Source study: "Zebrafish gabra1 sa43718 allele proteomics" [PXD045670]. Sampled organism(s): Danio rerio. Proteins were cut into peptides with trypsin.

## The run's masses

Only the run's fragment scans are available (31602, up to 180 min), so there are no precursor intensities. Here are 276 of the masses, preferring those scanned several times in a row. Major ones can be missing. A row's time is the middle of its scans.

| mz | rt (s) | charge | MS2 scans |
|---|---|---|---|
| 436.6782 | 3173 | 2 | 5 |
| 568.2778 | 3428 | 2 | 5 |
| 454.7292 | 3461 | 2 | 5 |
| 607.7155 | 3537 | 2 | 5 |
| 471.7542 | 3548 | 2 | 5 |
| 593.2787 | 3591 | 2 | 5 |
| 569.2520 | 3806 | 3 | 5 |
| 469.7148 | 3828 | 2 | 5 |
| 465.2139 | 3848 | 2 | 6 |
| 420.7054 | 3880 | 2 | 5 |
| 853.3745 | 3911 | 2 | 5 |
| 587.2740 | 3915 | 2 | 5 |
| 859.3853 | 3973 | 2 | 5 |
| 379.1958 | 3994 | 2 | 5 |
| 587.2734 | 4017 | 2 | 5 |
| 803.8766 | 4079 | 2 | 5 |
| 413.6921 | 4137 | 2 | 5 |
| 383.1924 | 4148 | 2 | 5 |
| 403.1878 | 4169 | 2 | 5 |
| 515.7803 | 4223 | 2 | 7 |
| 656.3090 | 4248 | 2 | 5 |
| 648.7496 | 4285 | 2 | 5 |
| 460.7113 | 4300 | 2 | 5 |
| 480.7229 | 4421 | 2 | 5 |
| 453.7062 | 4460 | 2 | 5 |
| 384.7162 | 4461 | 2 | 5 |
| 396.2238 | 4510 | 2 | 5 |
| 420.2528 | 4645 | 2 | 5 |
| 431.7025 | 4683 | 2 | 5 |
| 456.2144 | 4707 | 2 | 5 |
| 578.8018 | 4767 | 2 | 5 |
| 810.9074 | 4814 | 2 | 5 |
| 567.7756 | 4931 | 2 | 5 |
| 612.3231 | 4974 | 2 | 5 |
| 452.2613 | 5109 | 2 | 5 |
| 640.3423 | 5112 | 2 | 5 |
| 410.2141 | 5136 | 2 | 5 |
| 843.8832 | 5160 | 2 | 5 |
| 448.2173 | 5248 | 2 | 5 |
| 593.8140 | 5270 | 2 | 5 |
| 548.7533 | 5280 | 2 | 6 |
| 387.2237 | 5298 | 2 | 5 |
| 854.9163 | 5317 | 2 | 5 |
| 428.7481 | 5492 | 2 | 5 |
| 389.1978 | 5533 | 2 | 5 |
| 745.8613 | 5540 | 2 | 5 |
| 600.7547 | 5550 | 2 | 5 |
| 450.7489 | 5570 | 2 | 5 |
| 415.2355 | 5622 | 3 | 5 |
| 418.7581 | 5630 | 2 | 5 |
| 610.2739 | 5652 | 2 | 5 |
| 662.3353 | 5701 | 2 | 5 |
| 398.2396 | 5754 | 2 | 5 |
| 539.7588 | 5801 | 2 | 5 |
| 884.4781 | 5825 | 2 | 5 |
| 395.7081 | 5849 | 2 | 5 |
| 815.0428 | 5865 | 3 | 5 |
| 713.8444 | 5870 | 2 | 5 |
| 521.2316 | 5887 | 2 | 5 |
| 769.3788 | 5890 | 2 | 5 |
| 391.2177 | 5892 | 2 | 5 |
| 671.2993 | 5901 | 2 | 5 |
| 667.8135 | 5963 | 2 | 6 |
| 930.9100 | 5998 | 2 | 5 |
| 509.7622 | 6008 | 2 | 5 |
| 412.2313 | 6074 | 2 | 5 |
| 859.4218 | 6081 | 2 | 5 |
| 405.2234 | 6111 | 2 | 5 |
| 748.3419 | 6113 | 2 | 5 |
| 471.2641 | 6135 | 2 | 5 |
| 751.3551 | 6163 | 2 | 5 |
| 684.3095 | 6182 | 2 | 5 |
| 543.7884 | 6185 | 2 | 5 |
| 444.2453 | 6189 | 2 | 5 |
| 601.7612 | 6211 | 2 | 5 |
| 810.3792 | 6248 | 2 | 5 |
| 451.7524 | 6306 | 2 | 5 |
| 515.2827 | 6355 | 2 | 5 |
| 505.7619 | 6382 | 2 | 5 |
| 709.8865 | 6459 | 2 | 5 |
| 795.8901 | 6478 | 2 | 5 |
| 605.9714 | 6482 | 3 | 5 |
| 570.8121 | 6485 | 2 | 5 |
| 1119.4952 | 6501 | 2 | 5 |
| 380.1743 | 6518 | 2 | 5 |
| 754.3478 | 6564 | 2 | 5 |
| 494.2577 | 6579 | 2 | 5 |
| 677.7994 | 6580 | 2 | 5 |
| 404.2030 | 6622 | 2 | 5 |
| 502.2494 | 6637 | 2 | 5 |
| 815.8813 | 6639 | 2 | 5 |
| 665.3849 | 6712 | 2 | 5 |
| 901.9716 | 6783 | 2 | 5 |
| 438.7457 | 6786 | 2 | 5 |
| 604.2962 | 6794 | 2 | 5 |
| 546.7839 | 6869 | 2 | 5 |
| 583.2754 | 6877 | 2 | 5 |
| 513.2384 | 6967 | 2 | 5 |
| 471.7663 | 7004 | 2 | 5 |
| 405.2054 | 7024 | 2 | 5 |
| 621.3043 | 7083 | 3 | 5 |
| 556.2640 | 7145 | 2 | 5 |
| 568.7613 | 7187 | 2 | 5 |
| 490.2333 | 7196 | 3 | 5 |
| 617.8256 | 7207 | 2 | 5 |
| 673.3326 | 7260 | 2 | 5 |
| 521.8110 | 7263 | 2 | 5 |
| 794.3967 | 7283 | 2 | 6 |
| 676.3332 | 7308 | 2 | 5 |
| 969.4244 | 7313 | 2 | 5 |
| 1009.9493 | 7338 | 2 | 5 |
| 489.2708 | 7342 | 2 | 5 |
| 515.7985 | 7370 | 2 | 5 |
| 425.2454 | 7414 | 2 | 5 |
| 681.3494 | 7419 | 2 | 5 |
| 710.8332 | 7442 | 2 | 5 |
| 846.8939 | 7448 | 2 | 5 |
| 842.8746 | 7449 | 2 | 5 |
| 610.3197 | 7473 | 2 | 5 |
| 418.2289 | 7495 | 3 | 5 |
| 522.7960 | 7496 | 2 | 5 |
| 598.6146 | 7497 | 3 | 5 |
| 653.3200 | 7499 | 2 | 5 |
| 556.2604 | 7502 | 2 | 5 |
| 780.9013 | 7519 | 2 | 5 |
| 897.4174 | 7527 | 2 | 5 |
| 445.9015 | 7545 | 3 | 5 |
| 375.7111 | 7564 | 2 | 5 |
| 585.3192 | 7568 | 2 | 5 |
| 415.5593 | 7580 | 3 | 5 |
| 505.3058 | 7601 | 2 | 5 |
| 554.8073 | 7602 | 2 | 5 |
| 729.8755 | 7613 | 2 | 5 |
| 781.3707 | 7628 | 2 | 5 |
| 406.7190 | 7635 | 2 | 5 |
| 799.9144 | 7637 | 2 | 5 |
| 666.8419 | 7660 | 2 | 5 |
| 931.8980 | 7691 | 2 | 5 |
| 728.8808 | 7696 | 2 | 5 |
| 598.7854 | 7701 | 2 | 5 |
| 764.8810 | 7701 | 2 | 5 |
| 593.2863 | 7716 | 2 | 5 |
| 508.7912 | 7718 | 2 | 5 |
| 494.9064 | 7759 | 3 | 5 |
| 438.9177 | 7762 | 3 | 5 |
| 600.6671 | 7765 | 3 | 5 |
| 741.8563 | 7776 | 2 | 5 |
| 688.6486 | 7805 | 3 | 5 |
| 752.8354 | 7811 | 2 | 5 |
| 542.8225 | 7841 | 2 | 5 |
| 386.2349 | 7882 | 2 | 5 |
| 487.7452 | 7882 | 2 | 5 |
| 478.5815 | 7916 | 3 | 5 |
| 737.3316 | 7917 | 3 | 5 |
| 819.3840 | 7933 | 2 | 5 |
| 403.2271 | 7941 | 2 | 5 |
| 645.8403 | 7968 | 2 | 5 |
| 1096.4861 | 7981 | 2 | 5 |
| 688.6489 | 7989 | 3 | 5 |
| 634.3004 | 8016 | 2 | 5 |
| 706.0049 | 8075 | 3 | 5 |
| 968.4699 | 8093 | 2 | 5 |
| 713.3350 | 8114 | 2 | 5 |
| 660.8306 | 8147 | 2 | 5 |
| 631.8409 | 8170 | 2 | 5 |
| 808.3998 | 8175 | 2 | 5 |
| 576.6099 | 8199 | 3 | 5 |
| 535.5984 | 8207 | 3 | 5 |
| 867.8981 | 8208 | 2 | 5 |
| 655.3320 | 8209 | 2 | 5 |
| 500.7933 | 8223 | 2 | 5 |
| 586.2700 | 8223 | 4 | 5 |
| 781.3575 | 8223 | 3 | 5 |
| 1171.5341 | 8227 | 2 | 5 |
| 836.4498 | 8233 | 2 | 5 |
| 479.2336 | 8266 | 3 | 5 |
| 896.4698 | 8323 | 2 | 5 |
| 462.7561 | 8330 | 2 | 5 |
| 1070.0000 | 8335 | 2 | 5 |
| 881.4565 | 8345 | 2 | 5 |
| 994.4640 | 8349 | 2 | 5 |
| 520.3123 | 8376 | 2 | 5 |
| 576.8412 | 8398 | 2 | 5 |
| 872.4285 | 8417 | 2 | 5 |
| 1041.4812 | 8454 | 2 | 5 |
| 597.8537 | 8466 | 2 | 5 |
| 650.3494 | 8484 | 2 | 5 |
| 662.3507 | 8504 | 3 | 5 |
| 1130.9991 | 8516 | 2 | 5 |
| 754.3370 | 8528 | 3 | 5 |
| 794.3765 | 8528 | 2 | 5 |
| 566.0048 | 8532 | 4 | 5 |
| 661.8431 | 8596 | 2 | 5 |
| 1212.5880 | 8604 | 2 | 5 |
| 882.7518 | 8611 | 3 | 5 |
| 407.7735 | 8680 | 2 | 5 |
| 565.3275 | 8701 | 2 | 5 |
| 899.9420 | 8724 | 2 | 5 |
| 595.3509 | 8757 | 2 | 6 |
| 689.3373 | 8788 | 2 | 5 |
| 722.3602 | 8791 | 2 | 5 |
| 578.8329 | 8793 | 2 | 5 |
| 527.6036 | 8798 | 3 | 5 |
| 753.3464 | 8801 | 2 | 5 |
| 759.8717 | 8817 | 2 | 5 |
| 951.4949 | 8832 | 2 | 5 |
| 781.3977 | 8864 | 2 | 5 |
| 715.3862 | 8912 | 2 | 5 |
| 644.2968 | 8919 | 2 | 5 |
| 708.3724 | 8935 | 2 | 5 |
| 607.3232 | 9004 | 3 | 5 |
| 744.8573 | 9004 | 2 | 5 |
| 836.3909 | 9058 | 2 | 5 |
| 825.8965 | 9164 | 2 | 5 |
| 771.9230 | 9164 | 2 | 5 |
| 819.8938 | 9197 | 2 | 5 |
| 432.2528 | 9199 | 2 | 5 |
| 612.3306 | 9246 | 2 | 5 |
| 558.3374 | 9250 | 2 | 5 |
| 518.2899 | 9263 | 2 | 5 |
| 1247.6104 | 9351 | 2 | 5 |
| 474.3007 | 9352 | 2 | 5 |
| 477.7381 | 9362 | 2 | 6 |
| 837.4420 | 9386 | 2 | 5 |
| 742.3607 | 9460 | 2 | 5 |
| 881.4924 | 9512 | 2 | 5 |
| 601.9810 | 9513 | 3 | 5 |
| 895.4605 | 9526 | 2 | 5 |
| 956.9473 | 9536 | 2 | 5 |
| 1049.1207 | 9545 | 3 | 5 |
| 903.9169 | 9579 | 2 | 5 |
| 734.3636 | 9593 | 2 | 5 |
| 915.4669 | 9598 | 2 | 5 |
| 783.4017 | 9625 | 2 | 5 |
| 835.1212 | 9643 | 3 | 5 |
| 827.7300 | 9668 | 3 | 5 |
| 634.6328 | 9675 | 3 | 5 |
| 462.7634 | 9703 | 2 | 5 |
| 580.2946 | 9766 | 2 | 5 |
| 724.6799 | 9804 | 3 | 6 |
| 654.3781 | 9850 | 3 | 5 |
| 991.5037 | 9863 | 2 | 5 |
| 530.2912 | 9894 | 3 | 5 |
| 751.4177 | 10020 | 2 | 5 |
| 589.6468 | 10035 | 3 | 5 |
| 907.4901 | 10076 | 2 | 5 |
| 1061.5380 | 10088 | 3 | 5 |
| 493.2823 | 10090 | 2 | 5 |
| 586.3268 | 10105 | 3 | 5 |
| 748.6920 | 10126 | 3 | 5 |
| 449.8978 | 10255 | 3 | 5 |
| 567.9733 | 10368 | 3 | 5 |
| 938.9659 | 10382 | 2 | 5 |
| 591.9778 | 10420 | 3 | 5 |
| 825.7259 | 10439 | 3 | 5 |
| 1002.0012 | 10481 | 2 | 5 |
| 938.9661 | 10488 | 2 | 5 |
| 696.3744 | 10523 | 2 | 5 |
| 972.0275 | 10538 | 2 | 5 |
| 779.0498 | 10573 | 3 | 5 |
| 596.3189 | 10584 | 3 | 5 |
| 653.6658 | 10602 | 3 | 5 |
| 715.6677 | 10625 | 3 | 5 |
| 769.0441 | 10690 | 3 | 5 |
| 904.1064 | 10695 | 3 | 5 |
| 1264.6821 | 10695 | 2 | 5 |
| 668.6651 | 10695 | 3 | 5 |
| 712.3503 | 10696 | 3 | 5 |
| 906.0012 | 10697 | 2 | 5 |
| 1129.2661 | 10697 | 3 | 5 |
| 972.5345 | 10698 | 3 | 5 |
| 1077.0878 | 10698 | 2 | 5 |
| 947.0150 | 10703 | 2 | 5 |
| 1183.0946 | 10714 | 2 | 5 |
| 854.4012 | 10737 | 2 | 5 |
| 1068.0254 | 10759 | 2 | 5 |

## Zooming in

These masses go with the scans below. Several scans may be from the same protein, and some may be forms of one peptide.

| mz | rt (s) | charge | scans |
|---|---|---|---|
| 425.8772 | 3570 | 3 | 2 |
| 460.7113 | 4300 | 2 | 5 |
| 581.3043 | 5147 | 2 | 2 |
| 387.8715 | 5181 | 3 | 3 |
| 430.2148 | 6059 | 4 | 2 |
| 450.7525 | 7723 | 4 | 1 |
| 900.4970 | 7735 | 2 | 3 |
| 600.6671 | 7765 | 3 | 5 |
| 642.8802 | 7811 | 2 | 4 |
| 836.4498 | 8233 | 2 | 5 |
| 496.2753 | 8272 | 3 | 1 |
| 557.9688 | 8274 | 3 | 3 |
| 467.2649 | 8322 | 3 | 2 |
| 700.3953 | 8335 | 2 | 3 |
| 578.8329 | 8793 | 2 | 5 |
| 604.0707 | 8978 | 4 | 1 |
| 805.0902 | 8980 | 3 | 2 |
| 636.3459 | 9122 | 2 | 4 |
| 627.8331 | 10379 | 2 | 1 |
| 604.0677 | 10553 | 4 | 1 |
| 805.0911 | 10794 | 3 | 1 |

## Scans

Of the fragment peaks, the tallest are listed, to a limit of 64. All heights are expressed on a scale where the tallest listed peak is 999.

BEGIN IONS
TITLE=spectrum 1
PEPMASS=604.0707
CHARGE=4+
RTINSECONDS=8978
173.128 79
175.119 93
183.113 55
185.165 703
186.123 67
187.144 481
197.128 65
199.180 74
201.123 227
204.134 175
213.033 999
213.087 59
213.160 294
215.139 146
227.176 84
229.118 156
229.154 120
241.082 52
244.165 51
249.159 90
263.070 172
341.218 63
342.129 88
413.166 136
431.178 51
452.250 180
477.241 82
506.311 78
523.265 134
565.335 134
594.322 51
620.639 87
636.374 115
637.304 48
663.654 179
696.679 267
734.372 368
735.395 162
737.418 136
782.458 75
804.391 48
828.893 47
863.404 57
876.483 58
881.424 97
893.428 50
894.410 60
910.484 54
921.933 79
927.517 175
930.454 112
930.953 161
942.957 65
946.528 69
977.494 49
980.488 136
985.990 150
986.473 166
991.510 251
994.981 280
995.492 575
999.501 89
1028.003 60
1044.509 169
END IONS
Fragment ions: {"y(2)": 204.134, "y(9) 2+": 523.265, "y(16) 2+": 930.454, "y(16) 3+": 620.639, "y(17) 2+": 994.981, "y(17) 3+": 663.654, "y(18) 2+": 1044.509, "y(18) 3+": 696.679, "y(19) 3+": 734.372, "b(2)": 213.160, "y(2)-H2O": 186.123, "y(15)-NH3 2+": 893.428, "y(16)-NH3 2+": 921.933, "y(17)-NH3 2+": 986.473, "a(2)": 185.165, "y(16) 2+ M+1": 930.953}
Candidates, best first:
* LVIVEGELERTEERAELNEGK (0.90)
Source protein: Tropomyosin alpha-1 chain (tpma, P13104)

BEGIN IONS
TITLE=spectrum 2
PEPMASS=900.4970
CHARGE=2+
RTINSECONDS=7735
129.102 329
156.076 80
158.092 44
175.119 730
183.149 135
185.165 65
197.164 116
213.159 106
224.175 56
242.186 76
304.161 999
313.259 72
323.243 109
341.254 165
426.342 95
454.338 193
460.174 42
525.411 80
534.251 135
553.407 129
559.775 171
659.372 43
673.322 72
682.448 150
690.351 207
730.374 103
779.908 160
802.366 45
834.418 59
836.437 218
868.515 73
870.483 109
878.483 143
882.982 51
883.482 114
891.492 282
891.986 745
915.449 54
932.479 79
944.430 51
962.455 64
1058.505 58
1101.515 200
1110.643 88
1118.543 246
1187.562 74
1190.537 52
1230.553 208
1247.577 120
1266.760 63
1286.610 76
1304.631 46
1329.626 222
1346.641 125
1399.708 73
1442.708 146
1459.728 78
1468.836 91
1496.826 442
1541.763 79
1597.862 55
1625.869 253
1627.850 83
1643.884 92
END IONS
Fragment ions: {"y(1)": 175.119, "y(2)": 304.161, "y(4)": 534.251, "y(5)": 690.351, "y(7)": 932.479, "y(9)": 1118.543, "y(9) 2+": 559.775, "y(10)": 1247.577, "y(11)": 1346.641, "y(12)": 1459.728, "y(12) 2+": 730.374, "y(13) 2+": 779.908, "b(2)": 242.186, "b(3)": 341.254, "b(4)": 454.338, "b(5)": 553.407, "b(6)": 682.448, "b(8)": 868.515, "b(10)": 1110.643, "b(13)": 1496.826, "b(14)": 1625.869, "y(1)-NH3": 158.092, "y(5)-NH3": 673.322, "y(6)-NH3": 802.366, "y(7)-NH3": 915.449, "y(9)-NH3": 1101.515, "y(10)-NH3": 1230.553, "y(11)-NH3": 1329.626, "y(12)-NH3": 1442.708, "y(13)-NH3": 1541.763, "b(2)-H2O": 224.175, "b(3)-H2O": 323.243, "a(3)": 313.259, "a(4)": 426.342, "a(5)": 525.411, "a(13)": 1468.836, "precursor-H2O 2+": 891.492, "precursor-NH3 2+": 891.986, "internal LV-CO": 185.165, "internal LV": 213.159}
Candidates, best first:
* KLVIVEGELERTEER (0.99)
Source protein: Tropomyosin alpha-1 chain (tpma, P13104)

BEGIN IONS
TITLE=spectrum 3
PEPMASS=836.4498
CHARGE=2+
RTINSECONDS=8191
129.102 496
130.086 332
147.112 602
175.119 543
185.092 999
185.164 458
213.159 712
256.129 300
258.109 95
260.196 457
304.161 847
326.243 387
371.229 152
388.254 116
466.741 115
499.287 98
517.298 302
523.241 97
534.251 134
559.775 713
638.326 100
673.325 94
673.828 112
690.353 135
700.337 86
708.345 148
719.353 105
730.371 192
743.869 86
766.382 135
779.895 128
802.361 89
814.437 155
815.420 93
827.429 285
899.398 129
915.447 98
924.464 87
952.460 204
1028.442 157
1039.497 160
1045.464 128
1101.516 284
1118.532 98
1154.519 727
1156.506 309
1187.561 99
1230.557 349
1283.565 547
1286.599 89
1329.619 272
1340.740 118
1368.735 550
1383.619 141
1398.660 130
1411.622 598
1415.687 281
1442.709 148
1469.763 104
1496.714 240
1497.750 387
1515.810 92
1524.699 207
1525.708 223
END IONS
Compared with scan 2, the neutral mass is about 128.09 Da lighter. The peaks in common include that scan's y(1), y(2), y(4), y(5), y(9), y(9) 2+ and y(12) 2+. Shifted by that mass: scan 2's b(3) to 213.159 (b(2) here), b(4) to 326.243 (b(3) here), b(13) to 1368.735 (b(12) here).
Fragment ions: {"y(1)": 175.119, "y(2)": 304.161, "y(4)": 534.251, "y(5)": 690.353, "y(7) 2+": 466.741, "y(9)": 1118.532, "y(9) 2+": 559.775, "y(11) 2+": 673.828, "y(12) 2+": 730.371, "b(2)": 213.159, "b(3)": 326.243, "b(12)": 1368.735, "y(5)-NH3": 673.325, "y(6)-NH3": 802.361, "y(7)-NH3": 915.447, "y(9)-NH3": 1101.516, "y(10)-NH3": 1230.557, "y(11)-NH3": 1329.619, "y(12)-NH3": 1442.709, "a(2)": 185.164, "a(12)": 1340.740}
Candidates, best first:
* LVIVEGELERTEER (0.99)
Source protein: Tropomyosin alpha-1 chain (tpma, P13104)

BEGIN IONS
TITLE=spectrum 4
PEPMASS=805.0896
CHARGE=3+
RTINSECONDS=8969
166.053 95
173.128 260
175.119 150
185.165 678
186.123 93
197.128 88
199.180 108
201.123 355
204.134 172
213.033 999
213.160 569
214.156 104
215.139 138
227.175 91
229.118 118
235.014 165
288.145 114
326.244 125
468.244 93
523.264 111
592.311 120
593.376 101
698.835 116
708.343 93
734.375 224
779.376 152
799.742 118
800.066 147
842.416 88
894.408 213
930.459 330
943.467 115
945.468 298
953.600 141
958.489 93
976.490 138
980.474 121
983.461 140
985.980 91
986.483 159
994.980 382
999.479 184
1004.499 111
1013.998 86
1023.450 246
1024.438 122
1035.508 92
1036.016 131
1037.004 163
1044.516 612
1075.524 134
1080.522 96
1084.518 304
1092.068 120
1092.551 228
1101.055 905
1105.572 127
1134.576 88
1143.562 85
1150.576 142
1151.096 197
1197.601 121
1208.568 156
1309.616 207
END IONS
The same neutral mass as scan 1, in a different charge state and at about the same time. Shared peaks include that scan's b(2), y(2), y(9) 2+, y(16) 2+, y(17) 2+, y(18) 2+ and y(19) 3+.
Fragment ions: {"y(2)": 204.134, "y(9) 2+": 523.264, "y(16) 2+": 930.459, "y(17) 2+": 994.980, "y(18) 2+": 1044.516, "y(19) 2+": 1101.055, "y(19) 3+": 734.375, "b(2)": 213.160, "b(3)": 326.244, "b(19) 2+": 1105.572, "y(2)-H2O": 186.123, "y(17)-H2O 2+": 985.980, "y(18)-H2O 2+": 1035.508, "y(19)-NH3 2+": 1092.551, "a(2)": 185.165, "internal VE-CO": 201.123, "internal VE": 229.118, "y(17)-H2O 2+ M+1": 986.483, "y(18)-H2O 2+ M+1": 1036.016}
Candidates, best first:
* LVIVEGELERTEERAELNEGK (0.90)
Source protein: Tropomyosin alpha-1 chain (tpma, P13104)
Looks chimeric with: QLFHPEQLITGKEDAANNYAR (3+), giving y(1) 175.119, y(6) 708.343, y(7) 779.376, y(8) 894.408, y(9) 1023.450, y(11) 1208.568, y(12) 1309.616

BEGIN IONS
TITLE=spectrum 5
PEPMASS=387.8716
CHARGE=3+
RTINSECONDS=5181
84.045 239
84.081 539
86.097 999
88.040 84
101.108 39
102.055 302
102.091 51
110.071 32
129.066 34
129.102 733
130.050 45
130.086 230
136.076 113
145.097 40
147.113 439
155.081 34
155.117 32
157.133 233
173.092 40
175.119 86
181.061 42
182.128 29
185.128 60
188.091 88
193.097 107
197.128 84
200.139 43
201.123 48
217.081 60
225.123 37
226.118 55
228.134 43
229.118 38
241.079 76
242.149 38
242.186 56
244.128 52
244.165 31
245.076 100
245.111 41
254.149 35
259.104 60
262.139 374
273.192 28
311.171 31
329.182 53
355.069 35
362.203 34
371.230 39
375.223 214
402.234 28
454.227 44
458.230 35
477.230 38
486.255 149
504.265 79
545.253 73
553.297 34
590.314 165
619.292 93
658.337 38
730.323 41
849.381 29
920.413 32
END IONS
Fragment ions: {"y(1)": 147.113, "y(2)": 262.139, "y(3)": 375.223, "y(4)": 504.265, "y(5)": 619.292, "y(7)": 849.381, "y(8)": 920.413, "b(2)": 242.186, "b(6)": 658.337, "y(1)-H2O": 129.102, "y(1)-NH3": 130.086, "y(2)-H2O": 244.128, "y(2)-NH3": 245.111, "y(4)-H2O": 486.255, "y(6)-H2O": 730.323, "Imm-E-H2O": 84.045, "Imm-K-NH3": 84.081, "Imm-L/I": 86.097, "Imm-D": 88.040, "Imm-K": 101.108, "Imm-E": 102.055}
Candidates, best first:
* LKATEDELDK (0.99)
Source protein: Tropomyosin alpha-1 chain (tpma, P13104)

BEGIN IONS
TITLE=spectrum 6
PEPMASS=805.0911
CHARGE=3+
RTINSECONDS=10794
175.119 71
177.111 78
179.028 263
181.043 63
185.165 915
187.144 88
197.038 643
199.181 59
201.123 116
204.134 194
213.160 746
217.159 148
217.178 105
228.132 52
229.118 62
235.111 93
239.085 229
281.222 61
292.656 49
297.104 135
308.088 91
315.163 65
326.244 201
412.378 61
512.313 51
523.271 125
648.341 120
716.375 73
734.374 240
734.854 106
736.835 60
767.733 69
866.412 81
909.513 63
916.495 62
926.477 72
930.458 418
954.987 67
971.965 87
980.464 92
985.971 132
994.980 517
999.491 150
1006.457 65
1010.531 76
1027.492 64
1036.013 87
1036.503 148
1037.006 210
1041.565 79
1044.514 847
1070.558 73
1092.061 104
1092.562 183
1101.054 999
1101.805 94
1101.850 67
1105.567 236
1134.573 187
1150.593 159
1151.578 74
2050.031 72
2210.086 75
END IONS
Same neutral mass as scan 1, at another charge, but 30 min later. Shared peaks include that scan's b(2), y(2), y(9) 2+, y(16) 2+, y(17) 2+, y(18) 2+ and y(19) 3+.
Fragment ions: {"y(2)": 204.134, "y(8)": 916.495, "y(9) 2+": 523.271, "y(16) 2+": 930.458, "y(17) 2+": 994.980, "y(18) 2+": 1044.514, "y(19) 2+": 1101.054, "y(19) 3+": 734.374, "y(20) 2+": 1150.593, "b(2)": 213.160, "b(3)": 326.244, "b(19) 2+": 1105.567, "y(3)-H2O": 315.163, "y(17)-H2O 2+": 985.971, "y(18)-NH3 2+": 1036.013, "y(19)-H2O 2+": 1092.061, "a(2)": 185.165, "internal VE-CO": 201.123, "internal VE": 229.118, "y(19)-H2O 2+ M+1": 1092.562}
Candidates, best first:
* LVIVEGELERTEERAELNEGK (0.90)
Source protein: Tropomyosin alpha-1 chain (tpma, P13104)

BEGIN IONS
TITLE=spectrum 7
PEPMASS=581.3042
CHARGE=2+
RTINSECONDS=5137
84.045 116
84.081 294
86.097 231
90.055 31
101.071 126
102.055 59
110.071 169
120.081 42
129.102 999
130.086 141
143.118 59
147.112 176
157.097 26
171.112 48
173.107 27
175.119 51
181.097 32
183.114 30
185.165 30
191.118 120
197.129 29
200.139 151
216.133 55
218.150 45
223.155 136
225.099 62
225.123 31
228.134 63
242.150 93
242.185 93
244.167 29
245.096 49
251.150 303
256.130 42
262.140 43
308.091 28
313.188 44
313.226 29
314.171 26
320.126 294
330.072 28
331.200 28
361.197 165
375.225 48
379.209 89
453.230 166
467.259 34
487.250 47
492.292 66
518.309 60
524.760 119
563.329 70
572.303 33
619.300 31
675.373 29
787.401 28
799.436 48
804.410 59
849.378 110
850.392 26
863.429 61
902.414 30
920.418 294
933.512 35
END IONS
The same neutral mass as scan 5, at another charge. Recurring here: scan 5's b(2), y(1), y(2), y(3), y(5), y(7) and y(8).
Fragment ions: {"y(1)": 147.112, "y(2)": 262.140, "y(3)": 375.225, "y(5)": 619.300, "y(7)": 849.378, "y(8)": 920.418, "y(9) 2+": 524.760, "b(2)": 242.185, "b(3)": 313.226, "y(1)-H2O": 129.102, "y(1)-NH3": 130.086, "y(8)-H2O": 902.414, "precursor-H2O 2+": 572.303, "Imm-E-H2O": 84.045, "Imm-K-NH3": 84.081, "Imm-L/I": 86.097, "Imm-E": 102.055}
Candidates, best first:
* LKATEDELDK (0.99)
Source protein: Tropomyosin alpha-1 chain (tpma, P13104)

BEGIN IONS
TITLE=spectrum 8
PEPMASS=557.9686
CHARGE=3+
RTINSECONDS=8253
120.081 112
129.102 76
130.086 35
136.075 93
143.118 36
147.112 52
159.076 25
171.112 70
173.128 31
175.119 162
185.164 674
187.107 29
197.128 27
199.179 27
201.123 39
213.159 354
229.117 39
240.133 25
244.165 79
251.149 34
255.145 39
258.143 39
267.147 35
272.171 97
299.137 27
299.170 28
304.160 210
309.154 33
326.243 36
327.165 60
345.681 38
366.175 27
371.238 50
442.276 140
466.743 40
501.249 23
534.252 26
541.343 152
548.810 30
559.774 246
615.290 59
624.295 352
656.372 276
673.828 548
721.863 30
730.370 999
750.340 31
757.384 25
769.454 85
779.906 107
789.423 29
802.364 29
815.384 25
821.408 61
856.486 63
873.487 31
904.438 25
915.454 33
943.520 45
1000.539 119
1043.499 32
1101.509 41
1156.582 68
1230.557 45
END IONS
The same neutral mass as scan 3, in a different charge state. The peaks in common include scan 3's b(3), y(1), y(2), y(4), y(7) 2+, y(9) 2+, y(11) 2+ and y(12) 2+.
Fragment ions: {"y(1)": 175.119, "y(2)": 304.160, "y(4)": 534.252, "y(5) 2+": 345.681, "y(7) 2+": 466.743, "y(9) 2+": 559.774, "y(10) 2+": 624.295, "y(11) 2+": 673.828, "y(12) 2+": 730.370, "y(13) 2+": 779.906, "b(2)": 213.159, "b(3)": 326.243, "y(6)-NH3": 802.364, "y(7)-NH3": 915.454, "y(8)-H2O": 1043.499, "y(9)-NH3": 1101.509, "y(10)-NH3": 1230.557, "y(10)-H2O 2+": 615.290, "y(12)-NH3 2+": 721.863, "a(2)": 185.164, "internal VE-CO": 201.123, "internal VE": 229.117}
Candidates, best first:
* LVIVEGELERTEER (0.99)
Source protein: Tropomyosin alpha-1 chain (tpma, P13104)

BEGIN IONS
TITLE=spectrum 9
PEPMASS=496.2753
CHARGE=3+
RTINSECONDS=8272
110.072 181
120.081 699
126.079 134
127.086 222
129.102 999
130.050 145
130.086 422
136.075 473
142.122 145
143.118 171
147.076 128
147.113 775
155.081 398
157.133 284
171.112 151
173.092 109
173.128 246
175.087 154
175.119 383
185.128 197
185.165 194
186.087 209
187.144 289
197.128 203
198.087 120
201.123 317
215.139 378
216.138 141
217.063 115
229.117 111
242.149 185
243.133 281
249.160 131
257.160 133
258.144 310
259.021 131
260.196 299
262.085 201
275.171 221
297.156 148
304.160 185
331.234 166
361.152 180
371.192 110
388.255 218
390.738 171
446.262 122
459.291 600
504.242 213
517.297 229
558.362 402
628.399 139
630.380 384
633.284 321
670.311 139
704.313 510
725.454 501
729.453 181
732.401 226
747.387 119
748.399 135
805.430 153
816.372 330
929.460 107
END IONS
Fragment ions: {"y(1)": 147.113, "y(2)": 275.171, "y(3)": 388.255, "y(4)": 459.291, "y(5)": 558.362, "b(7)": 816.372, "b(8)": 929.460, "y(1)-H2O": 129.102, "y(1)-NH3": 130.086, "y(2)-H2O": 257.160, "y(2)-NH3": 258.144, "internal QLE": 371.192}
Candidates, best first:
* SKQLEDDLVALQK (0.99)
Source protein: Tropomyosin alpha-1 chain (tpma, P13104)

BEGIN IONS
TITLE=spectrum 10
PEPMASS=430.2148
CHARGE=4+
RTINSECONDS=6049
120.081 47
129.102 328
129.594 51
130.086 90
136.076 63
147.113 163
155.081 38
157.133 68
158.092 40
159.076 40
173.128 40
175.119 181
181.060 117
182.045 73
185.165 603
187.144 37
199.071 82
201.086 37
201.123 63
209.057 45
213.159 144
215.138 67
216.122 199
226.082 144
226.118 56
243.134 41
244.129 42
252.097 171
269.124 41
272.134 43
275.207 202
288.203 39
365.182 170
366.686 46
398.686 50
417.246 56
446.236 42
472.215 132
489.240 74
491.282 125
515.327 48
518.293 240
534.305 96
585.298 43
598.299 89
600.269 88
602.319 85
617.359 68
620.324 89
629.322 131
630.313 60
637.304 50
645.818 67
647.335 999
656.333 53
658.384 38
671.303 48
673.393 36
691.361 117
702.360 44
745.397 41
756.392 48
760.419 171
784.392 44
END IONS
Fragment ions: {"y(1)": 147.113, "y(2)": 275.207, "y(4)": 491.282, "y(5)": 620.324, "y(6)": 691.361, "y(11) 2+": 645.818, "y(12) 2+": 702.360, "y(1)-H2O": 129.102, "y(1)-NH3": 130.086, "y(2)-NH3 2+": 129.594, "y(5)-H2O": 602.319, "y(11)-NH3 2+": 637.304, "b(2)-H2O": 226.082}
Candidates, best first:
* ENALDRAEQAETDKK (0.99)
Source protein: Tropomyosin alpha-1 chain (tpma, P13104)

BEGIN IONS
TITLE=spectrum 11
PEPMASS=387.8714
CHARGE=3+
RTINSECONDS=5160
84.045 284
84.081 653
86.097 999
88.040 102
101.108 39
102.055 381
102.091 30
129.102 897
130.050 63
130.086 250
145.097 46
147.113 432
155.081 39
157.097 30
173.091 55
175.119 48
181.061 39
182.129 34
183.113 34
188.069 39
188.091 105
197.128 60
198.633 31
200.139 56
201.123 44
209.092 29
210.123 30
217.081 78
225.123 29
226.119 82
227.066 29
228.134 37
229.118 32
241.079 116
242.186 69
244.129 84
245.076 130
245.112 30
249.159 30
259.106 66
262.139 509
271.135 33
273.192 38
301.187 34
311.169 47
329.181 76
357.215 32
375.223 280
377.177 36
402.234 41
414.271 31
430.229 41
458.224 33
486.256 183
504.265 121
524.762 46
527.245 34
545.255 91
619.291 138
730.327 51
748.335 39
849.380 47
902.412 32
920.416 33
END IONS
The same precursor as scan 5 and at about the same time. Recurring here: scan 5's b(2), y(1), y(2), y(3), y(4), y(5), y(7) and y(8).
Fragment ions: {"y(1)": 147.113, "y(2)": 262.139, "y(3)": 375.223, "y(4)": 504.265, "y(5)": 619.291, "y(6)": 748.335, "y(7)": 849.380, "y(8)": 920.416, "y(9) 2+": 524.762, "b(2)": 242.186, "b(4)": 414.271, "y(1)-H2O": 129.102, "y(1)-NH3": 130.086, "y(2)-H2O": 244.129, "y(2)-NH3": 245.112, "y(3)-H2O": 357.215, "y(4)-H2O": 486.256, "y(6)-H2O": 730.327, "y(8)-H2O": 902.412, "b(4)-H2O 2+": 198.633, "internal AT-CO": 145.097, "internal AT-H2O": 155.081, "internal AT": 173.091, "internal KA": 200.139, "internal LD-CO": 201.123, "internal ED-CO": 217.081, "internal ED-H2O": 227.066, "internal LD": 229.118, "internal ED": 245.076, "internal KAT": 301.187, "internal KATE": 430.229, "Imm-E-H2O": 84.045, "Imm-K-NH3": 84.081, "Imm-L/I": 86.097, "Imm-D": 88.040, "Imm-K": 101.108, "Imm-E": 102.055}
Candidates, best first:
* LKATEDELDK (0.99)
Source protein: Tropomyosin alpha-1 chain (tpma, P13104)

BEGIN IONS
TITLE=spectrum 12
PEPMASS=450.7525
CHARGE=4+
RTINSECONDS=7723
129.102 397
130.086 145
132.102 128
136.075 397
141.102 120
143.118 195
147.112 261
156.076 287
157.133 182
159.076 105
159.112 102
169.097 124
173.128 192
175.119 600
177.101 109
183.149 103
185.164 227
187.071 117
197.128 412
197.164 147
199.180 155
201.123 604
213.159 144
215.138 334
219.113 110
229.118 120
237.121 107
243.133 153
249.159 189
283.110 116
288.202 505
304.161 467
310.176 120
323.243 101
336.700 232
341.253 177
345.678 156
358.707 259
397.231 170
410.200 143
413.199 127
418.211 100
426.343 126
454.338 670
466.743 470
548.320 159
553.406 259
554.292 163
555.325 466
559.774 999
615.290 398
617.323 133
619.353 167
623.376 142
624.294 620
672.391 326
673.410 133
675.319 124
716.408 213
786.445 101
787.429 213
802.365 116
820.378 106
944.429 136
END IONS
Same neutral mass as scan 2, in a different charge state and at about the same time. Recurring here: that scan's b(3), b(4), b(5), y(1), y(2) and y(9) 2+.
Fragment ions: {"y(1)": 175.119, "y(2)": 304.161, "y(5) 2+": 345.678, "y(6) 2+": 410.200, "y(7) 2+": 466.743, "y(9) 2+": 559.774, "y(10) 2+": 624.294, "b(3)": 341.253, "b(4)": 454.338, "b(5)": 553.406, "y(6)-NH3": 802.365, "y(10)-H2O 2+": 615.290, "b(3)-H2O": 323.243, "a(4)": 426.343}
Candidates, best first:
* KLVIVEGELERTEER (0.99)
Source protein: Tropomyosin alpha-1 chain (tpma, P13104)

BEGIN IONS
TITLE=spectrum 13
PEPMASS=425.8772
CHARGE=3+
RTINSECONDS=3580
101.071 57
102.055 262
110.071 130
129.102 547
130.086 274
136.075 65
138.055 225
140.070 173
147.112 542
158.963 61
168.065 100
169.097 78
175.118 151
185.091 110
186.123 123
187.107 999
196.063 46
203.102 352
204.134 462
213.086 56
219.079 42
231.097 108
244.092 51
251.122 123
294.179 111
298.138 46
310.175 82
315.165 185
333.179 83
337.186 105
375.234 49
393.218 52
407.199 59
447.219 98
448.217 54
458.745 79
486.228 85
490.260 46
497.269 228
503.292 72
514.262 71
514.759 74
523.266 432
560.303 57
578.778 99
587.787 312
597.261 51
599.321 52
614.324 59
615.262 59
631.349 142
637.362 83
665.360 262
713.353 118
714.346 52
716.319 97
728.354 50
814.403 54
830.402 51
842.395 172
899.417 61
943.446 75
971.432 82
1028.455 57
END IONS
Fragment ions: {"y(1)": 147.112, "y(2)": 204.134, "y(3)": 333.179, "y(4)": 447.219, "y(5)": 560.303, "y(8) 2+": 458.745, "y(9) 2+": 523.266, "y(10) 2+": 587.787, "b(2)": 231.097, "b(6)": 716.319, "b(8)": 943.446, "y(1)-H2O": 129.102, "y(1)-NH3": 130.086, "y(2)-H2O": 186.123, "y(2)-NH3": 187.107, "y(3)-H2O": 315.165, "y(9)-H2O 2+": 514.262, "y(10)-H2O 2+": 578.778, "b(2)-H2O": 213.086, "a(2)": 203.102, "internal NE": 244.092, "internal EERA": 486.228, "Imm-E": 102.055}
Candidates, best first:
* TEERAELNEGK (0.99)
Source protein: Tropomyosin alpha-1 chain (tpma, P13104)

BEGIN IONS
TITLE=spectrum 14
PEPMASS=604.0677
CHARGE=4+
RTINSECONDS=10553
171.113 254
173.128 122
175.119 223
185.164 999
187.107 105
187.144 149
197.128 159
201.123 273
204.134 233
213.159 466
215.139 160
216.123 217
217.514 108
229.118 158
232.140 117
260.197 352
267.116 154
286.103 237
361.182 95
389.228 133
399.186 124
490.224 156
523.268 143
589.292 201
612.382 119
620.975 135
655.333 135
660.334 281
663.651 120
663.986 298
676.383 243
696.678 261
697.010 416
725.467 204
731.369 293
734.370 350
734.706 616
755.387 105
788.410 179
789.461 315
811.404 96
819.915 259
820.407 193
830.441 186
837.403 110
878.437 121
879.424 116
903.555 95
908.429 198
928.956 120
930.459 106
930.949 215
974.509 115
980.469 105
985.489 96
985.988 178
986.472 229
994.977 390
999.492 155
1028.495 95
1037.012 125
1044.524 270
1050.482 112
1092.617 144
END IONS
Same neutral mass as scan 4, in a different charge state, but 26 min later. Recurring here: scan 4's b(2), y(2), y(9) 2+, y(16) 2+, y(17) 2+ and y(19) 3+.
Fragment ions: {"y(2)": 204.134, "y(9) 2+": 523.268, "y(16) 2+": 930.459, "y(17) 2+": 994.977, "y(17) 3+": 663.651, "y(18) 3+": 696.678, "y(19) 3+": 734.370, "b(2)": 213.159, "y(2)-NH3": 187.107, "y(9)-NH3": 1028.495, "y(17)-NH3 2+": 986.472, "a(2)": 185.164, "y(18) 3+ M+1": 697.010, "y(19) 3+ M+1": 734.706}
Candidates, best first:
* LVIVEGELERTEERAELNEGK (0.90)
Source protein: Tropomyosin alpha-1 chain (tpma, P13104)
Looks chimeric with: SASEM(ox)VLADDNFSSIVAAVEEGR (4+), giving y(1) 175.119, y(2) 232.140, y(3) 361.182, y(4) 490.224, y(5) 589.292, y(6) 660.334, y(7) 731.369, y(8) 830.441

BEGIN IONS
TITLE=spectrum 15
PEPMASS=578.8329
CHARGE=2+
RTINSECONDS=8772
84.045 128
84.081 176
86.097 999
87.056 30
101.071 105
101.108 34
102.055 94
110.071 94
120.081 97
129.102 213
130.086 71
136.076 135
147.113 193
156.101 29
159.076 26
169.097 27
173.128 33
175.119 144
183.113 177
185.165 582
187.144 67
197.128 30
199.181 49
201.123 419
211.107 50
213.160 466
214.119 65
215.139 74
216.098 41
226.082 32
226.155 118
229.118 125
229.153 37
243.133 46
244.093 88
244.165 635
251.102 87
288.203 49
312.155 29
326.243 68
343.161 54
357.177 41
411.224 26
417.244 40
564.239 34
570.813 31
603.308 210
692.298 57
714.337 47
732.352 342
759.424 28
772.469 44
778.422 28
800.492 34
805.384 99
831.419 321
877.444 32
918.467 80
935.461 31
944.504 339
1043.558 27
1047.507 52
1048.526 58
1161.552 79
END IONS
Compared with scan 8, the neutral mass is about 515.23 Da lighter. Shared peaks include scan 8's b(2), b(3) and y(1).
Fragment ions: {"y(1)": 175.119, "y(3)": 417.244, "y(5)": 603.308, "y(6)": 732.352, "y(7)": 831.419, "y(8)": 944.504, "b(2)": 213.160, "b(3)": 326.243, "y(6)-H2O": 714.337, "a(2)": 185.165, "internal VE-CO": 201.123, "internal VE-H2O": 211.107, "internal EL-CO": 215.139, "internal VE": 229.118, "internal EL": 243.133, "Imm-E-H2O": 84.045, "Imm-L/I": 86.097, "Imm-E": 102.055}
Candidates, best first:
* LVIVEGELER (0.98)
Source protein: Tropomyosin alpha-1 chain (tpma, P13104)

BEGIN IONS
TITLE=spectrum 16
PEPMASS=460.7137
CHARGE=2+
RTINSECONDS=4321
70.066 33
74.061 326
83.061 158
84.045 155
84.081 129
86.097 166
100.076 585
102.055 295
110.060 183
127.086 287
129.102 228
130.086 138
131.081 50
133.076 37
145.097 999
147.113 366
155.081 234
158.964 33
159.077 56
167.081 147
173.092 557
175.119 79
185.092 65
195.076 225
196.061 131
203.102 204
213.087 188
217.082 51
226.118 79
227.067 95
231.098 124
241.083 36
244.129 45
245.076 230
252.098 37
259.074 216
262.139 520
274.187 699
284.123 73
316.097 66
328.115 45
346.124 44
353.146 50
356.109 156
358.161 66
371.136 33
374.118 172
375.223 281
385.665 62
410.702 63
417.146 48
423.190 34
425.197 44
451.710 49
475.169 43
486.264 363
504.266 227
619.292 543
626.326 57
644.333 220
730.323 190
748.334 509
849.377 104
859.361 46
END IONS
Relative to scan 11, this peptide measures about 241.18 Da lighter. Shared peaks include scan 11's y(1), y(2), y(3), y(4), y(5), y(6) and y(7). Shifted by that mass: scan 11's b(4) to 173.092 (b(2) here).
Fragment ions: {"y(1)": 147.113, "y(2)": 262.139, "y(3)": 375.223, "y(4)": 504.266, "y(5)": 619.292, "y(6)": 748.334, "y(7)": 849.377, "y(7) 2+": 425.197, "b(2)": 173.092, "y(1)-H2O": 129.102, "y(1)-NH3": 130.086, "y(2)-H2O": 244.129, "y(6)-H2O": 730.323, "b(2)-H2O": 155.081, "b(3)-H2O": 284.123, "a(2)": 145.097, "precursor-H2O 2+": 451.710, "internal TE-CO": 203.102, "internal TE-H2O": 213.087, "internal ED-CO": 217.082, "internal ED-H2O": 227.067, "internal TE": 231.098, "internal ED": 245.076, "internal TED-H2O": 328.115, "internal TED": 346.124, "internal EDE-H2O": 356.109, "internal DEL": 358.161, "internal EDE": 374.118, "internal TEDE": 475.169, "Imm-T": 74.061, "Imm-E-H2O": 84.045, "Imm-K-NH3": 84.081, "Imm-L/I": 86.097, "Imm-E": 102.055}
Candidates, best first:
* ATEDELDK (0.99)
Source protein: Tropomyosin alpha-1 chain (tpma, P13104)

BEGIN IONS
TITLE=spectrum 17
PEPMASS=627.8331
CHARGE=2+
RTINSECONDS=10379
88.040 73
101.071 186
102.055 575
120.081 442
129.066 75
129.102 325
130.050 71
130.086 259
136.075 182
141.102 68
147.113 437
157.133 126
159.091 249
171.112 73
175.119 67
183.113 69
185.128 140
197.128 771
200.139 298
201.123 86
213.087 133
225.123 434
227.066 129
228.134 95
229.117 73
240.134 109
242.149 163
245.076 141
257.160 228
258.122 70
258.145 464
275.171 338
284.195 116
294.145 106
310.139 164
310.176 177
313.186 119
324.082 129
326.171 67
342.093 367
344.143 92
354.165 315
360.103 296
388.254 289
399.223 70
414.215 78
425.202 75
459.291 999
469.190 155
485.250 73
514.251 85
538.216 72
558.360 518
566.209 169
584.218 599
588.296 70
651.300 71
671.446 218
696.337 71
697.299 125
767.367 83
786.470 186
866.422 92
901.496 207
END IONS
Relative to scan 9, the neutral mass is about 232.15 Da lighter. Shared peaks include scan 9's y(1), y(2), y(3), y(4) and y(5). Moved by the same mass: scan 9's b(7) to 584.218 (b(5) here), b(8) to 697.299 (b(6) here).
Fragment ions: {"y(1)": 147.113, "y(2)": 275.171, "y(3)": 388.254, "y(4)": 459.291, "y(5)": 558.360, "y(6)": 671.446, "y(7)": 786.470, "y(8)": 901.496, "b(2)": 225.123, "b(3)": 354.165, "b(4)": 469.190, "b(5)": 584.218, "b(6)": 697.299, "y(1)-H2O": 129.102, "y(1)-NH3": 130.086, "y(2)-H2O": 257.160, "y(2)-NH3": 258.145, "b(5)-H2O": 566.209, "a(2)": 197.128, "a(3)": 326.171, "internal AL-CO": 157.133, "internal VA": 171.112, "internal AL": 185.128, "internal DL-CO": 201.123, "internal ED-H2O": 227.066, "internal DL": 229.117, "internal LQ": 242.149, "internal ED": 245.076, "internal LVA": 284.195, "internal ALQ": 313.186, "internal EDD-H2O": 342.093, "internal DDL": 344.143, "internal EDD": 360.103, "internal DLVA": 399.223, "Imm-D": 88.040, "Imm-Q": 101.071, "Imm-E": 102.055}
Candidates, best first:
* (pyro)-QLEDDLVALQK (0.99)
Source protein: Tropomyosin alpha-1 chain (tpma, P13104)

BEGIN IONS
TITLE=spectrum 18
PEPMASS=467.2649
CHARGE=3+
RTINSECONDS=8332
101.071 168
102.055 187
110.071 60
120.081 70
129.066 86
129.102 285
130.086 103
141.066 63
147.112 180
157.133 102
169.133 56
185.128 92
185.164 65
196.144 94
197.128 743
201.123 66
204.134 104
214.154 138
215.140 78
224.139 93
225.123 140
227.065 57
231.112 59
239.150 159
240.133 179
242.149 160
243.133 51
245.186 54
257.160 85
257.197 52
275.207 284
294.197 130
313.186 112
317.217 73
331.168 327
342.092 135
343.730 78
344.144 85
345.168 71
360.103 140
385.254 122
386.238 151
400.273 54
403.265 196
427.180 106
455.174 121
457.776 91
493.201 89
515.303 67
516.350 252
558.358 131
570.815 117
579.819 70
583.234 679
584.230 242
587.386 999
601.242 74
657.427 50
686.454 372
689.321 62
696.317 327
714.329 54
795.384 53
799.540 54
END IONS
Fragment ions: {"y(1)": 147.112, "y(2)": 275.207, "y(3)": 403.265, "y(4)": 516.350, "y(5)": 587.386, "y(5) 2+": 294.197, "y(6)": 686.454, "y(6) 2+": 343.730, "y(7)": 799.540, "y(7) 2+": 400.273, "y(9) 2+": 515.303, "y(10) 2+": 579.819, "b(2)": 242.149, "b(5)": 601.242, "b(6)": 714.329, "y(1)-H2O": 129.102, "y(1)-NH3": 130.086, "y(2)-H2O": 257.197, "y(3)-H2O": 385.254, "y(3)-NH3": 386.238, "y(10)-H2O 2+": 570.815, "b(2)-H2O": 224.139, "b(2)-NH3": 225.123, "b(5)-H2O": 583.234, "b(6)-H2O": 696.317, "b(7)-H2O": 795.384, "a(1)": 101.071, "a(2)": 214.154, "internal AL-CO": 157.133, "internal AL": 185.128, "internal LE-CO": 215.140, "internal LE": 243.133, "internal QK": 257.160, "internal ALQ": 313.186, "internal EDD-H2O": 342.092, "internal DDL": 344.144, "internal EDD": 360.103, "Imm-E": 102.055}
Candidates, best first:
* QLEDDLVALQKK (0.99)
Source protein: Tropomyosin alpha-1 chain (tpma, P13104)

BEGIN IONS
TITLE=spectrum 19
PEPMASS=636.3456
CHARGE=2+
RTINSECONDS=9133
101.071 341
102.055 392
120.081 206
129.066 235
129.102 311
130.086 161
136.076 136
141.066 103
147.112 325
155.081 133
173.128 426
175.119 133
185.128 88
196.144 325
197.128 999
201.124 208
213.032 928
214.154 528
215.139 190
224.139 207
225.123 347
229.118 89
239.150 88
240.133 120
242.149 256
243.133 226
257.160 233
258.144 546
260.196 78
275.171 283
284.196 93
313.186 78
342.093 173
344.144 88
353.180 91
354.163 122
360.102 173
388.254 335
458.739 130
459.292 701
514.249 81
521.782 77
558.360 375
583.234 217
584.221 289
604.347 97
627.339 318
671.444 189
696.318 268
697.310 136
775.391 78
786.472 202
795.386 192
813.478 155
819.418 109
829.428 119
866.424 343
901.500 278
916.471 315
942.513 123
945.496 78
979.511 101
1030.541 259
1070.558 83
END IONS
Against scan 17, this peptide measures about 17.03 Da heavier. The peaks in common include scan 17's y(1), y(2), y(3), y(4), y(5), y(6), y(7) and y(8). Moved by the same mass: that scan's b(2) to 242.149.
Fragment ions: {"y(1)": 147.112, "y(2)": 275.171, "y(3)": 388.254, "y(4)": 459.292, "y(5)": 558.360, "y(6)": 671.444, "y(7)": 786.472, "y(8)": 901.500, "y(9)": 1030.541, "b(2)": 242.149, "y(1)-H2O": 129.102, "y(1)-NH3": 130.086, "y(2)-H2O": 257.160, "y(2)-NH3": 258.144, "b(2)-H2O": 224.139, "b(2)-NH3": 225.123, "b(3)-H2O": 353.180, "b(3)-NH3": 354.163, "b(5)-H2O": 583.234, "b(5)-NH3": 584.221, "b(6)-H2O": 696.318, "b(7)-H2O": 795.386, "b(8)-H2O": 866.424, "b(9)-H2O": 979.511, "a(1)": 101.071, "a(2)": 214.154, "precursor-H2O 2+": 627.339, "internal AL": 185.128, "internal DL-CO": 201.124, "internal LE-CO": 215.139, "internal DL": 229.118, "internal LE": 243.133, "internal LVA": 284.196, "internal ALQ": 313.186, "internal EDD-H2O": 342.093, "internal DDL": 344.144, "internal EDD": 360.102, "Imm-E": 102.055}
Candidates, best first:
* QLEDDLVALQK (0.99)
Source protein: Tropomyosin alpha-1 chain (tpma, P13104)

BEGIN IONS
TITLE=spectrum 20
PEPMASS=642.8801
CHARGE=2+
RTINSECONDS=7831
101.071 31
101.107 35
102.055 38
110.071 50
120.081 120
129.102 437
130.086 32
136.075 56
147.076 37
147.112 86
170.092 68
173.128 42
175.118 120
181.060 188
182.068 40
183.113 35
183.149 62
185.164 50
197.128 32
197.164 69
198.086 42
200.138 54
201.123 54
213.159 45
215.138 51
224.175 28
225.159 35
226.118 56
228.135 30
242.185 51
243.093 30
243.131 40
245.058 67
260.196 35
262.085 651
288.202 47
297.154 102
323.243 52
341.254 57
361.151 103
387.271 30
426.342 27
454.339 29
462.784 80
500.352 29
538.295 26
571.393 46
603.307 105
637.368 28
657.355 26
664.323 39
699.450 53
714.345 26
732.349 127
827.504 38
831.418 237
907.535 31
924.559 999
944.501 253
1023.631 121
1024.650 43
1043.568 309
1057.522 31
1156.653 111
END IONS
Relative to scan 15, the neutral mass is about 128.09 Da heavier. The peaks in common include that scan's y(1), y(5), y(6), y(7) and y(8). Shifted by that mass: scan 15's b(2) to 341.254 (b(3) here), b(3) to 454.339 (b(4) here).
Fragment ions: {"y(1)": 175.118, "y(5)": 603.307, "y(6)": 732.349, "y(7)": 831.418, "y(8)": 944.501, "y(9)": 1043.568, "y(10)": 1156.653, "b(2)": 242.185, "b(3)": 341.254, "b(4)": 454.339, "y(6)-H2O": 714.345, "b(2)-H2O": 224.175, "b(2)-NH3": 225.159, "b(3)-H2O": 323.243, "a(1)": 101.107, "a(4)": 426.342, "Imm-E": 102.055}
Candidates, best first:
* KLVIVEGELER (0.98)
Source protein: Tropomyosin alpha-1 chain (tpma, P13104)
Looks chimeric with: NM(ox)VPQQALVIR (2+), giving b(2) 262.085, y(2) 288.202, b(3) 361.151, y(3) 387.271, y(4) 500.352, y(5) 571.393, y(6) 699.450, y(7) 827.504, y(8) 924.559, y(9) 1023.631

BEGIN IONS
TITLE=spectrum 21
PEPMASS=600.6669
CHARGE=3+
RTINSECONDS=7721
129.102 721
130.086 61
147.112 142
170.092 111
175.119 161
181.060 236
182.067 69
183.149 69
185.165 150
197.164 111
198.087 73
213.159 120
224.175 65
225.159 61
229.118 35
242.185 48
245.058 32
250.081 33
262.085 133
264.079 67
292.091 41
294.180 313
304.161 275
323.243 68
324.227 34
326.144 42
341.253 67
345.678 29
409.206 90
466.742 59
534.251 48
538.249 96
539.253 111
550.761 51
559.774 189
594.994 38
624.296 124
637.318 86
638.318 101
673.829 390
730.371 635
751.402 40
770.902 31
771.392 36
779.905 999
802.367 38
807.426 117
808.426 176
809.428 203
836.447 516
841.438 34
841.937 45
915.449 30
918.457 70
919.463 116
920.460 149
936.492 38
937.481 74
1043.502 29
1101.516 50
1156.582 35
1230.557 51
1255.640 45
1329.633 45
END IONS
The same neutral mass as scan 2, at another charge and at about the same time. Shared peaks include that scan's b(2), b(3), y(1), y(2), y(4), y(9) 2+, y(12) 2+ and y(13) 2+.
Fragment ions: {"y(1)": 175.119, "y(2)": 304.161, "y(4)": 534.251, "y(5) 2+": 345.678, "y(7) 2+": 466.742, "y(9) 2+": 559.774, "y(10) 2+": 624.296, "y(11) 2+": 673.829, "y(12) 2+": 730.371, "y(13) 2+": 779.905, "y(14) 2+": 836.447, "b(2)": 242.185, "b(3)": 341.253, "y(6)-NH3": 802.367, "y(7)-NH3": 915.449, "y(8)-H2O": 1043.502, "y(9)-NH3": 1101.516, "y(10)-NH3": 1230.557, "y(11)-NH3": 1329.633, "y(13)-H2O 2+": 770.902, "y(13)-NH3 2+": 771.392, "b(2)-H2O": 224.175, "b(2)-NH3": 225.159, "b(3)-H2O": 323.243, "b(3)-NH3": 324.227, "precursor-NH3 3+": 594.994, "internal LV-CO": 185.165, "internal LV": 213.159, "internal VE": 229.118}
Candidates, best first:
* KLVIVEGELERTEER (0.99)
Source protein: Tropomyosin alpha-1 chain (tpma, P13104)

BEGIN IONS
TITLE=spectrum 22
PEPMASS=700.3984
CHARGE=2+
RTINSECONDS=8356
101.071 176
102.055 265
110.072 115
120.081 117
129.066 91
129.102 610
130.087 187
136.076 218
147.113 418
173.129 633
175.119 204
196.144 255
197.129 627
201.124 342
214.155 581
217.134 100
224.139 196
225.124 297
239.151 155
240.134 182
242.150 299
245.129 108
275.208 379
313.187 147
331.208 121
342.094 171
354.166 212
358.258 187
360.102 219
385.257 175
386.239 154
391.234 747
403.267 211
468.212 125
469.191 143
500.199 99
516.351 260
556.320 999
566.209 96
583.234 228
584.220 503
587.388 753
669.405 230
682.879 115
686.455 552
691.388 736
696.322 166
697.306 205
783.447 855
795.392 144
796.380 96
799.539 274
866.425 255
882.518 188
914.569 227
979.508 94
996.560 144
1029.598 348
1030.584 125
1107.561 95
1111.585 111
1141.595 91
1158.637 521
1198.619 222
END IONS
Same neutral mass as scan 18, in a different charge state and at about the same time. Shared peaks include that scan's b(2), y(1), y(2), y(3), y(4), y(5), y(6) and y(7).
Fragment ions: {"y(1)": 147.113, "y(2)": 275.208, "y(3)": 403.267, "y(4)": 516.351, "y(5)": 587.388, "y(6)": 686.455, "y(7)": 799.539, "y(8)": 914.569, "y(9)": 1029.598, "y(10)": 1158.637, "b(2)": 242.150, "y(1)-H2O": 129.102, "y(1)-NH3": 130.087, "y(3)-H2O": 385.257, "y(3)-NH3": 386.239, "b(2)-H2O": 224.139, "b(2)-NH3": 225.124, "b(3)-NH3": 354.166, "b(4)-H2O": 468.212, "b(4)-NH3": 469.191, "b(5)-H2O": 583.234, "b(5)-NH3": 584.220, "b(6)-H2O": 696.322, "b(6)-NH3": 697.306, "b(7)-H2O": 795.392, "b(7)-NH3": 796.380, "b(8)-H2O": 866.425, "b(9)-H2O": 979.508, "b(10)-H2O": 1107.561, "a(1)": 101.071, "a(2)": 214.155, "precursor-H2O 2+": 691.388, "internal ALQ": 313.187, "internal EDD-H2O": 342.094, "internal EDD": 360.102, "Imm-E": 102.055}
Candidates, best first:
* QLEDDLVALQKK (0.90)
Source protein: Tropomyosin alpha-1 chain (tpma, P13104)
Looks chimeric with: SLSDNVNLPQGVR (2+), giving y(1) 175.119, b(2) 201.124, y(3) 331.208, y(5) 556.320, y(6) 669.405, y(7) 783.447, y(8) 882.518, y(9) 996.560, y(10) 1111.585, y(11) 1198.619

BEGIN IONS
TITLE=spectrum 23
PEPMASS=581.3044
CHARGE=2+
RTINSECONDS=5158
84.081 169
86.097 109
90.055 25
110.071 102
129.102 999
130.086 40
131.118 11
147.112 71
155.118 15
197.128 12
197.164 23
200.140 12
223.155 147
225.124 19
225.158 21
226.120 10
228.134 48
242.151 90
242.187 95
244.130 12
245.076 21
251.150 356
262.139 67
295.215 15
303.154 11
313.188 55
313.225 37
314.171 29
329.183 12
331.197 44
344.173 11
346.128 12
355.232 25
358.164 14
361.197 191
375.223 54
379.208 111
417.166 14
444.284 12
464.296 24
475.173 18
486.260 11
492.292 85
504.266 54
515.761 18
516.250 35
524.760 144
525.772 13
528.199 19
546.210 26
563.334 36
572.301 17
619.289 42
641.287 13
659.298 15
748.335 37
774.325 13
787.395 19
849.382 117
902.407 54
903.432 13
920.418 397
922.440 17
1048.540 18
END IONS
The same precursor as scan 7 and at about the same time. The peaks in common include scan 7's b(3), y(1), y(2), y(3), y(5), y(7), y(8) and y(9) 2+.
Fragment ions: {"y(1)": 147.112, "y(2)": 262.139, "y(3)": 375.223, "y(4)": 504.266, "y(5)": 619.289, "y(6)": 748.335, "y(7)": 849.382, "y(8)": 920.418, "y(9) 2+": 524.760, "b(2)": 242.187, "b(3)": 313.225, "y(1)-H2O": 129.102, "y(1)-NH3": 130.086, "y(2)-H2O": 244.130, "y(8)-H2O": 902.407, "y(9)-NH3 2+": 516.250, "b(2)-NH3": 225.158, "b(3)-H2O": 295.215, "precursor-H2O 2+": 572.301, "Imm-K-NH3": 84.081, "Imm-L/I": 86.097}
Candidates, best first:
* LKATEDELDK (0.99)
Source protein: Tropomyosin alpha-1 chain (tpma, P13104)

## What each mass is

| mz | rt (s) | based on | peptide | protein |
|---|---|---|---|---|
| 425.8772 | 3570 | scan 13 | TEERAELNEGK | tpma |
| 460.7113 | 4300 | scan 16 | ATEDELDK | tpma |
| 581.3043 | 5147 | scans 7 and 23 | LKATEDELDK | tpma |
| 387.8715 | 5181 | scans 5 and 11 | LKATEDELDK | tpma |
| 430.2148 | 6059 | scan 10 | ENALDRAEQAETDKK | tpma |
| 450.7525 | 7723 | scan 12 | KLVIVEGELERTEER | tpma |
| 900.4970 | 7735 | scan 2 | KLVIVEGELERTEER | tpma |
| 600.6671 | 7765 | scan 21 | KLVIVEGELERTEER | tpma |
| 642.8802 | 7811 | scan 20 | KLVIVEGELER | tpma |
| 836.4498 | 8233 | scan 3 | LVIVEGELERTEER | tpma |
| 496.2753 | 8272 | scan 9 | SKQLEDDLVALQK | tpma |
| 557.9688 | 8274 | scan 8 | LVIVEGELERTEER | tpma |
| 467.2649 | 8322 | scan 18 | QLEDDLVALQKK | tpma |
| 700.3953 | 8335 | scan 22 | QLEDDLVALQKK | tpma |
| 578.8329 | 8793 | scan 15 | LVIVEGELER | tpma |
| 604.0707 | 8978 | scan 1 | LVIVEGELERTEERAELNEGK | tpma |
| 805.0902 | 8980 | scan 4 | LVIVEGELERTEERAELNEGK | tpma |
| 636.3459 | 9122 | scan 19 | QLEDDLVALQK | tpma |
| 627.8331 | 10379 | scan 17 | (pyro)-QLEDDLVALQK | tpma |
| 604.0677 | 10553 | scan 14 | LVIVEGELERTEERAELNEGK | tpma |
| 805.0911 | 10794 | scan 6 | LVIVEGELERTEERAELNEGK | tpma |

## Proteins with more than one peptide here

- Scans 1, 2, 3, 4, 5, 6, 7, 8, 9, 10, 11, 12, 13, 14, 15, 16, 17, 18, 19, 20, 21, 22 and 23: 12 peptides of Tropomyosin alpha-1 chain (tpma, P13104). These scans cover residues 16-30, 36-59 and 168-189 of its 284 residues.